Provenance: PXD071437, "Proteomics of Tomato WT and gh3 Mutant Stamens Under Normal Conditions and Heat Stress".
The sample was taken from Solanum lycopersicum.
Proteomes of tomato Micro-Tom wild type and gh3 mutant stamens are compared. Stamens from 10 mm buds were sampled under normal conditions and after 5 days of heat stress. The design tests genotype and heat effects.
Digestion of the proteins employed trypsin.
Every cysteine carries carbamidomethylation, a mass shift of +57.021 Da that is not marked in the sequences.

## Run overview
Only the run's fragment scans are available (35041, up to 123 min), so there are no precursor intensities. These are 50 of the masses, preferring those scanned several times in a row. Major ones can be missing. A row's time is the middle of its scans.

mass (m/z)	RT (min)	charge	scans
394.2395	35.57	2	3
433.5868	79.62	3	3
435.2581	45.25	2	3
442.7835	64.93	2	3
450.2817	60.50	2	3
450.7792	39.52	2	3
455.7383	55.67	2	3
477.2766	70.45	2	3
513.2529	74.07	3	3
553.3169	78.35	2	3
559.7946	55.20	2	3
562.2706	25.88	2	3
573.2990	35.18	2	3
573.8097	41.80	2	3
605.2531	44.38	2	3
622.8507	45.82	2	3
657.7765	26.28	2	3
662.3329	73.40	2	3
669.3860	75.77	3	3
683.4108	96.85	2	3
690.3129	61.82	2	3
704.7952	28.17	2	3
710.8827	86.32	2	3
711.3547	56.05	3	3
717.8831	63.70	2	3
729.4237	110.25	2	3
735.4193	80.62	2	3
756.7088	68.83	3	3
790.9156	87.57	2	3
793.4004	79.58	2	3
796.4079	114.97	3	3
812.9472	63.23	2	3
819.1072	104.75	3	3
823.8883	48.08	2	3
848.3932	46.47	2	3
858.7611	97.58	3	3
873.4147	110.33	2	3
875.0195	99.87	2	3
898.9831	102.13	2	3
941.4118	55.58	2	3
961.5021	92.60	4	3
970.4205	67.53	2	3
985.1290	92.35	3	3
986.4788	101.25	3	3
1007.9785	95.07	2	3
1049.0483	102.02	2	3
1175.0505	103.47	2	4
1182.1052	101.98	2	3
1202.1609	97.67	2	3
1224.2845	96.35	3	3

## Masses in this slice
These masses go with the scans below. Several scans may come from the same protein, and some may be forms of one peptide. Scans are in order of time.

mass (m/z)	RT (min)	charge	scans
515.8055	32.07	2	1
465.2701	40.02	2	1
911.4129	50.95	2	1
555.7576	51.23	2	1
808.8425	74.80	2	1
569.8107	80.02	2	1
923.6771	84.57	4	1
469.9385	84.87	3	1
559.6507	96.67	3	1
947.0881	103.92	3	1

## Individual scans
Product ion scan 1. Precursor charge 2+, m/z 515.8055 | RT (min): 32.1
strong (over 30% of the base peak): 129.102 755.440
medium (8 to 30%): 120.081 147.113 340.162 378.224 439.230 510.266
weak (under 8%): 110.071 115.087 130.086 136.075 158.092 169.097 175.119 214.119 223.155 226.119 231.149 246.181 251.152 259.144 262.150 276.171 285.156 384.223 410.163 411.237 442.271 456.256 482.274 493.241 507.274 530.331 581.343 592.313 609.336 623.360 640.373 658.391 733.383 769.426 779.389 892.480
Interpretation: FKPQNVAVK
Confidence: 0.99
Matched peaks: 147.113 y1, 246.181 y2, 530.331 y5, 658.391 y6, 755.440 y7, 378.224 y7^2, 442.271 y8^2, 276.171 b2, 129.102 y1-H2O, 130.086 y1-NH3, 259.144 b2-NH3, 285.156 internal-NVA, 340.162 internal-PQN, 384.223 internal-NVAV, 439.230 internal-PQNV, 510.266 internal-PQNVA, 609.336 internal-PQNVAV, 120.081 immonium F

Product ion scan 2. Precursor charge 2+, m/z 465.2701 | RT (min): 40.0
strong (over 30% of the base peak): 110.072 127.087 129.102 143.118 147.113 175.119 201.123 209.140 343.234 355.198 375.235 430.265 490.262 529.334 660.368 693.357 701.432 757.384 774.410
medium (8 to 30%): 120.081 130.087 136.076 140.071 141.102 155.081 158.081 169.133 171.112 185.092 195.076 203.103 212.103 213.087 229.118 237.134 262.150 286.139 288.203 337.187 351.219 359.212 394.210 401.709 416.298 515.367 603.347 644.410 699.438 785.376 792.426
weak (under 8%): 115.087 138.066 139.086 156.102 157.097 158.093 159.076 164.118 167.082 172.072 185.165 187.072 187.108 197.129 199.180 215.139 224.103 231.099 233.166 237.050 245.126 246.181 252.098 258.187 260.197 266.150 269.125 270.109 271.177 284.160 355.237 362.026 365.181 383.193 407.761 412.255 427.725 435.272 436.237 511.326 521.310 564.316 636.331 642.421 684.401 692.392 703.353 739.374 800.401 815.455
Interpretation: ETGIVSPVK
Confidence: 0.98
Matched peaks: 147.113 y1, 246.181 y2, 343.234 y3, 430.265 y4, 529.334 y5, 642.421 y6, 699.438 y7, 231.099 b2, 129.102 y1-H2O, 130.087 y1-NH3, 412.255 y4-H2O, 511.326 y5-H2O, 213.087 b2-H2O, 270.109 b3-H2O, 383.193 b4-H2O, 203.103 a2

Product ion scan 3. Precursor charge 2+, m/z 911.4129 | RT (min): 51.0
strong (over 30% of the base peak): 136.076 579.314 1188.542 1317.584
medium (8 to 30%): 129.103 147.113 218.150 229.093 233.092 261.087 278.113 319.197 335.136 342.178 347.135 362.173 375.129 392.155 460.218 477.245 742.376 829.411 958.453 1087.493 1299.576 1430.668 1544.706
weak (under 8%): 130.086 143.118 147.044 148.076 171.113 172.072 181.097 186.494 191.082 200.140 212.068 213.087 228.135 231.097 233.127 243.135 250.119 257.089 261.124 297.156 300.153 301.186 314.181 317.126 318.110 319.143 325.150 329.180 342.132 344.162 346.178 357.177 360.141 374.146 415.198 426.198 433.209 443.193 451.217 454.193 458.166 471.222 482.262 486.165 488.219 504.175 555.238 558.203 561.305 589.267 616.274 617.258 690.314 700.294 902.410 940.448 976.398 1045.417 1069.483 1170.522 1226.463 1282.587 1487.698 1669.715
Interpretation: YNGGLETEESYPYTAK
Confidence: 0.99
Matched peaks: 147.113 y1, 218.150 y2, 319.197 y3, 482.262 y4, 579.314 y5, 742.376 y6, 829.411 y7, 958.453 y8, 1087.493 y9, 1188.542 y10, 1317.584 y11, 1430.668 y12, 1487.698 y13, 1544.706 y14, 278.113 b2, 335.136 b3, 392.155 b4, 129.103 y1-H2O, 130.086 y1-NH3, 200.140 y2-H2O, 301.186 y3-H2O, 561.305 y5-H2O, 940.448 y8-H2O, 1069.483 y9-H2O, 1170.522 y10-H2O, 1299.576 y11-H2O, 261.087 b2-NH3, 317.126 b3-H2O, 318.110 b3-NH3, 374.146 b4-H2O, 375.129 b4-NH3, 488.219 b5-NH3, 616.274 b6-H2O, 617.258 b6-NH3, 976.398 b9-NH3, 250.119 a2, 902.410 p-H2O^2, 143.118 internal-GL-CO, 171.113 internal-GL, 172.072 internal-NG, 213.087 internal-ET-H2O, 228.135 internal-GGL, 229.093 internal-NGG, 231.097 internal-ET, 233.127 internal-YP-CO, 243.135 internal-LE, 261.124 internal-YP, 300.153 internal-GLE, 342.132 internal-ETE-H2O, 342.178 internal-NGGL, 344.162 internal-PYT-H2O, 357.177 internal-GGLE, 360.141 internal-ETE, 362.173 internal-PYT, 433.209 internal-PYTA, 136.076 immonium Y

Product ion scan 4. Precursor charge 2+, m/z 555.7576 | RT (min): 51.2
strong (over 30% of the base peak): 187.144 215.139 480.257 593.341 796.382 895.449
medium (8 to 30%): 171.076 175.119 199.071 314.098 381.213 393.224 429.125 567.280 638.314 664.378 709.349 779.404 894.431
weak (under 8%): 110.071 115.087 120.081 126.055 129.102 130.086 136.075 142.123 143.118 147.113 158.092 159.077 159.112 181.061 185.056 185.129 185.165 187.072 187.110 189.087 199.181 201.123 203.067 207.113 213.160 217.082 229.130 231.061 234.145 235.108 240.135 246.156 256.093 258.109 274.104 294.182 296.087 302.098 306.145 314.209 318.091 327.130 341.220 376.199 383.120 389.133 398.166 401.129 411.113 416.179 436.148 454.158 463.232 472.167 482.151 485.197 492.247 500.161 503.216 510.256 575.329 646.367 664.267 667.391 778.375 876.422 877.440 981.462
Interpretation: ESDDALSFAR
Confidence: 0.99
Matched peaks: 175.119 y1, 246.156 y2, 393.224 y3, 480.257 y4, 593.341 y5, 664.378 y6, 779.404 y7, 894.431 y8, 981.462 y9, 217.082 b2, 158.092 y1-NH3, 229.130 y2-NH3, 376.199 y3-NH3, 463.232 y4-NH3, 575.329 y5-H2O, 646.367 y6-H2O, 876.422 y8-H2O, 199.071 b2-H2O, 314.098 b3-H2O, 429.125 b4-H2O, 500.161 b5-H2O, 189.087 a2, 302.098 internal-DDA, 306.145 internal-SFA, 318.091 internal-SDD, 389.133 internal-SDDA, 120.081 immonium F

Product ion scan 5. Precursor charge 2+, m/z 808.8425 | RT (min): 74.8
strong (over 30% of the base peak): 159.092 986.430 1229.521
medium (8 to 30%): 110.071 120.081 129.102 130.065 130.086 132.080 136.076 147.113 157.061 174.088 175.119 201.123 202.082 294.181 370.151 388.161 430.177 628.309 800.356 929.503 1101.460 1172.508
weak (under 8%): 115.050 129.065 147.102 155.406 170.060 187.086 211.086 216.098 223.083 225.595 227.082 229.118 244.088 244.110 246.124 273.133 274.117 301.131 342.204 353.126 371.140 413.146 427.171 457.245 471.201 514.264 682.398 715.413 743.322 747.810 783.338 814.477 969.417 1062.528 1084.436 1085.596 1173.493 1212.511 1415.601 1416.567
Interpretation: NSWGADWGDNGYFK
Confidence: 0.99
Matched peaks: 147.113 y1, 294.181 y2, 457.245 y3, 514.264 y4, 628.309 y5, 800.356 y7, 986.430 y8, 1101.460 y9, 1172.508 y10, 1229.521 y11, 1415.601 y12, 202.082 b2, 388.161 b3, 129.102 y1-H2O, 130.086 y1-NH3, 969.417 y8-NH3, 1084.436 y9-NH3, 370.151 b3-H2O, 427.171 b4-H2O, 174.088 a2, 129.065 internal-GA, 244.110 internal-WG, 246.124 internal-SW-CO, 274.117 internal-SW, 120.081 immonium F, 136.076 immonium Y, 159.092 immonium W

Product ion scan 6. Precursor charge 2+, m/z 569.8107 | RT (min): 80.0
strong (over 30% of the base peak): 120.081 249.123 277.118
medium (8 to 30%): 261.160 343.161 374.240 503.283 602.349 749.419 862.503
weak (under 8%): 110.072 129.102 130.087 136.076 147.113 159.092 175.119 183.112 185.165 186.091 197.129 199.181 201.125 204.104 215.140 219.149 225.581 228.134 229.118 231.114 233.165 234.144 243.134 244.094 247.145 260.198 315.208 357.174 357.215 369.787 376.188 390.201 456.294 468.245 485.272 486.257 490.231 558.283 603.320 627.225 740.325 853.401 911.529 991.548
Interpretation: FEIFVENLK
Confidence: 0.99
Matched peaks: 147.113 y1, 260.198 y2, 374.240 y3, 503.283 y4, 602.349 y5, 749.419 y6, 862.503 y7, 991.548 y8, 277.118 b2, 390.201 b3, 129.102 y1-H2O, 130.087 y1-NH3, 357.215 y3-NH3, 485.272 y4-H2O, 486.257 y4-NH3, 249.123 a2, 201.125 internal-VE-CO, 215.140 internal-EI-CO, 219.149 internal-FV-CO, 228.134 internal-NL, 229.118 internal-VE, 233.165 internal-IF-CO, 243.134 internal-EI, 244.094 internal-EN, 247.145 internal-FV, 261.160 internal-IF, 343.161 internal-VEN, 376.188 internal-FVE, 490.231 internal-FVEN, 120.081 immonium F

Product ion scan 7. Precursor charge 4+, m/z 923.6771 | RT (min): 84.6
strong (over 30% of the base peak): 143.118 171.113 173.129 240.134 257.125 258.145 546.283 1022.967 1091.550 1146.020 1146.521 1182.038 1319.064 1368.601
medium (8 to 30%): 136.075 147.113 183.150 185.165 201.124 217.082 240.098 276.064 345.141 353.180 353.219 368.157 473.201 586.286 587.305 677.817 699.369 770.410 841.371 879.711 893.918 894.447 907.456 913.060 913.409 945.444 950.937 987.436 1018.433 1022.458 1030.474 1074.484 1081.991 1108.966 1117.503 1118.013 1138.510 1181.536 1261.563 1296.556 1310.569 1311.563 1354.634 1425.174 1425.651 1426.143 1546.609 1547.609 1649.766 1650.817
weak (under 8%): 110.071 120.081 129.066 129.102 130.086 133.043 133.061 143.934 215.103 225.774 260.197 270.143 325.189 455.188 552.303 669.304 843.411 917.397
Interpretation: GISLSEQQLVDCAGAFDNHGCNGGLPSHAFEYIK
Confidence: 0.99
Matched peaks: 147.113 y1, 260.197 y2, 552.303 y4, 699.369 y5, 770.410 y6, 907.456 y7, 1091.550 y9, 546.283 y9^2, 1649.766 y15, 893.918 y16^2, 950.937 y17^2, 1081.991 y19^2, 1117.503 y20^2, 1146.020 y21^2, 1181.536 y22^2, 1261.563 y23^2, 841.371 y23^3, 1319.064 y24^2, 879.711 y24^3, 1368.601 y25^2, 171.113 b2, 258.145 b3, 587.305 b6, 843.411 b8, 129.102 y1-H2O, 130.086 y1-NH3, 1310.569 y24-NH3^2, 240.134 b3-H2O, 353.219 b4-H2O, 143.118 a2, 129.066 internal-AG, 173.129 internal-IS-CO, 201.124 internal-IS, 215.103 internal-VD, 217.082 internal-SE, 257.125 internal-QQ, 276.064 internal-DC, 325.189 internal-GGLP, 345.141 internal-SEQ, 473.201 internal-SEQQ, 110.071 immonium H, 120.081 immonium F, 133.043 immonium C(cam), 136.075 immonium Y, 1118.013 y20^2 iso1, 1146.521 y21^2 iso1

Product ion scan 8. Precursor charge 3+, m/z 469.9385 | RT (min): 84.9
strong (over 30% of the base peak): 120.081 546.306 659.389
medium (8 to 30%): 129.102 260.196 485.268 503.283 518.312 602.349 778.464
Compared with scan 6, the neutral mass is about 269.19 Da heavier. Shared peaks include scan 6's y2, y4 and y5. Moved by the same mass: that scan's b2 to 546.306 (b4 here), b3 to 659.389 (b5 here).
Interpretation: LRFEIFVENLK
Confidence: 0.99
Matched peaks: 260.196 y2, 503.283 y4, 602.349 y5, 546.306 b4, 659.389 b5, 129.102 y1-H2O, 485.268 y4-H2O, 518.312 a4, 120.081 immonium F

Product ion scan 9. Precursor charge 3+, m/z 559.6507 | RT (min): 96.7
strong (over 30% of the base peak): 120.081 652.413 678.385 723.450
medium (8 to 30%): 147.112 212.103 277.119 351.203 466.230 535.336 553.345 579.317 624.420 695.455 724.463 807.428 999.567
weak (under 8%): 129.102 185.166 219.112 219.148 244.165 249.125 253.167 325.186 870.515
Interpretation: IRPVSVAFEVIDGFK
Confidence: 0.99
Matched peaks: 147.112 y1, 351.203 y3, 466.230 y4, 579.317 y5, 678.385 y6, 807.428 y7, 553.345 b5, 652.413 b6, 723.450 b7, 870.515 b8, 999.567 b9, 129.102 y1-H2O, 253.167 b2-NH3, 535.336 b5-H2O, 624.420 a6, 695.455 a7, 219.112 internal-AF, 249.125 internal-FE-CO, 277.119 internal-FE, 120.081 immonium F

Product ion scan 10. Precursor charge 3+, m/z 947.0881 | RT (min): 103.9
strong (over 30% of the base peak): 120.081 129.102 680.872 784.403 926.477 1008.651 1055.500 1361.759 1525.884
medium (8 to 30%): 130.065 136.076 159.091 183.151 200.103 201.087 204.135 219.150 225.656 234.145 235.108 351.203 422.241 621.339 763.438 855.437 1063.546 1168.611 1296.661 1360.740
Interpretation: AQGDCGACWTFSTTGALEAAYAQAFGK
Confidence: 0.90
Matched peaks: 204.135 y2, 351.203 y3, 422.241 y4, 621.339 y6, 784.403 y7, 855.437 y8, 926.477 y9, 1168.611 y11, 1296.661 y13, 200.103 b2, 129.102 y1-H2O, 201.087 internal-EA, 235.108 internal-FS, 120.081 immonium F, 136.076 immonium Y, 159.091 immonium W

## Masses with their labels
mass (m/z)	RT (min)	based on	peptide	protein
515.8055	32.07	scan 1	FKPQNVAVK	Cysteine proteinase 3 (A0A3Q7H8G2)
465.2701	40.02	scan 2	ETGIVSPVK	Cysteine proteinase 3 (A0A3Q7H8G2)
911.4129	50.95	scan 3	YNGGLETEESYPYTAK	Cysteine proteinase 3 (A0A3Q7H8G2)
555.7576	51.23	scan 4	ESDDALSFAR	Cysteine proteinase 3 (A0A3Q7H8G2)
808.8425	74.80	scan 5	NSWGADWGDNGYFK	Cysteine proteinase 3 (A0A3Q7H8G2)
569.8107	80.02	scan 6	FEIFVENLK	Cysteine proteinase 3 (A0A3Q7H8G2)
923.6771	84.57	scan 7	GISLSEQQLVDCAGAFDNHGCNGGLPSHAFEYIK	Cysteine proteinase 3 (A0A3Q7H8G2)
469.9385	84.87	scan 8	LRFEIFVENLK	Cysteine proteinase 3 (A0A3Q7H8G2)
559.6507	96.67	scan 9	IRPVSVAFEVIDGFK	Cysteine proteinase 3 (A0A3Q7H8G2)
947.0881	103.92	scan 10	AQGDCGACWTFSTTGALEAAYAQAFGK	Cysteine proteinase 3 (A0A3Q7H8G2)

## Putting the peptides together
- Scans 1, 2, 3, 4, 5, 6, 7, 8, 9 and 10: 10 peptides of Cysteine proteinase 3 (LOC101252200, A0A3Q7H8G2). These scans cover residues 50-59, 76-86, 150-235, 241-249, 271-285 and 326-339 of its 359 residues.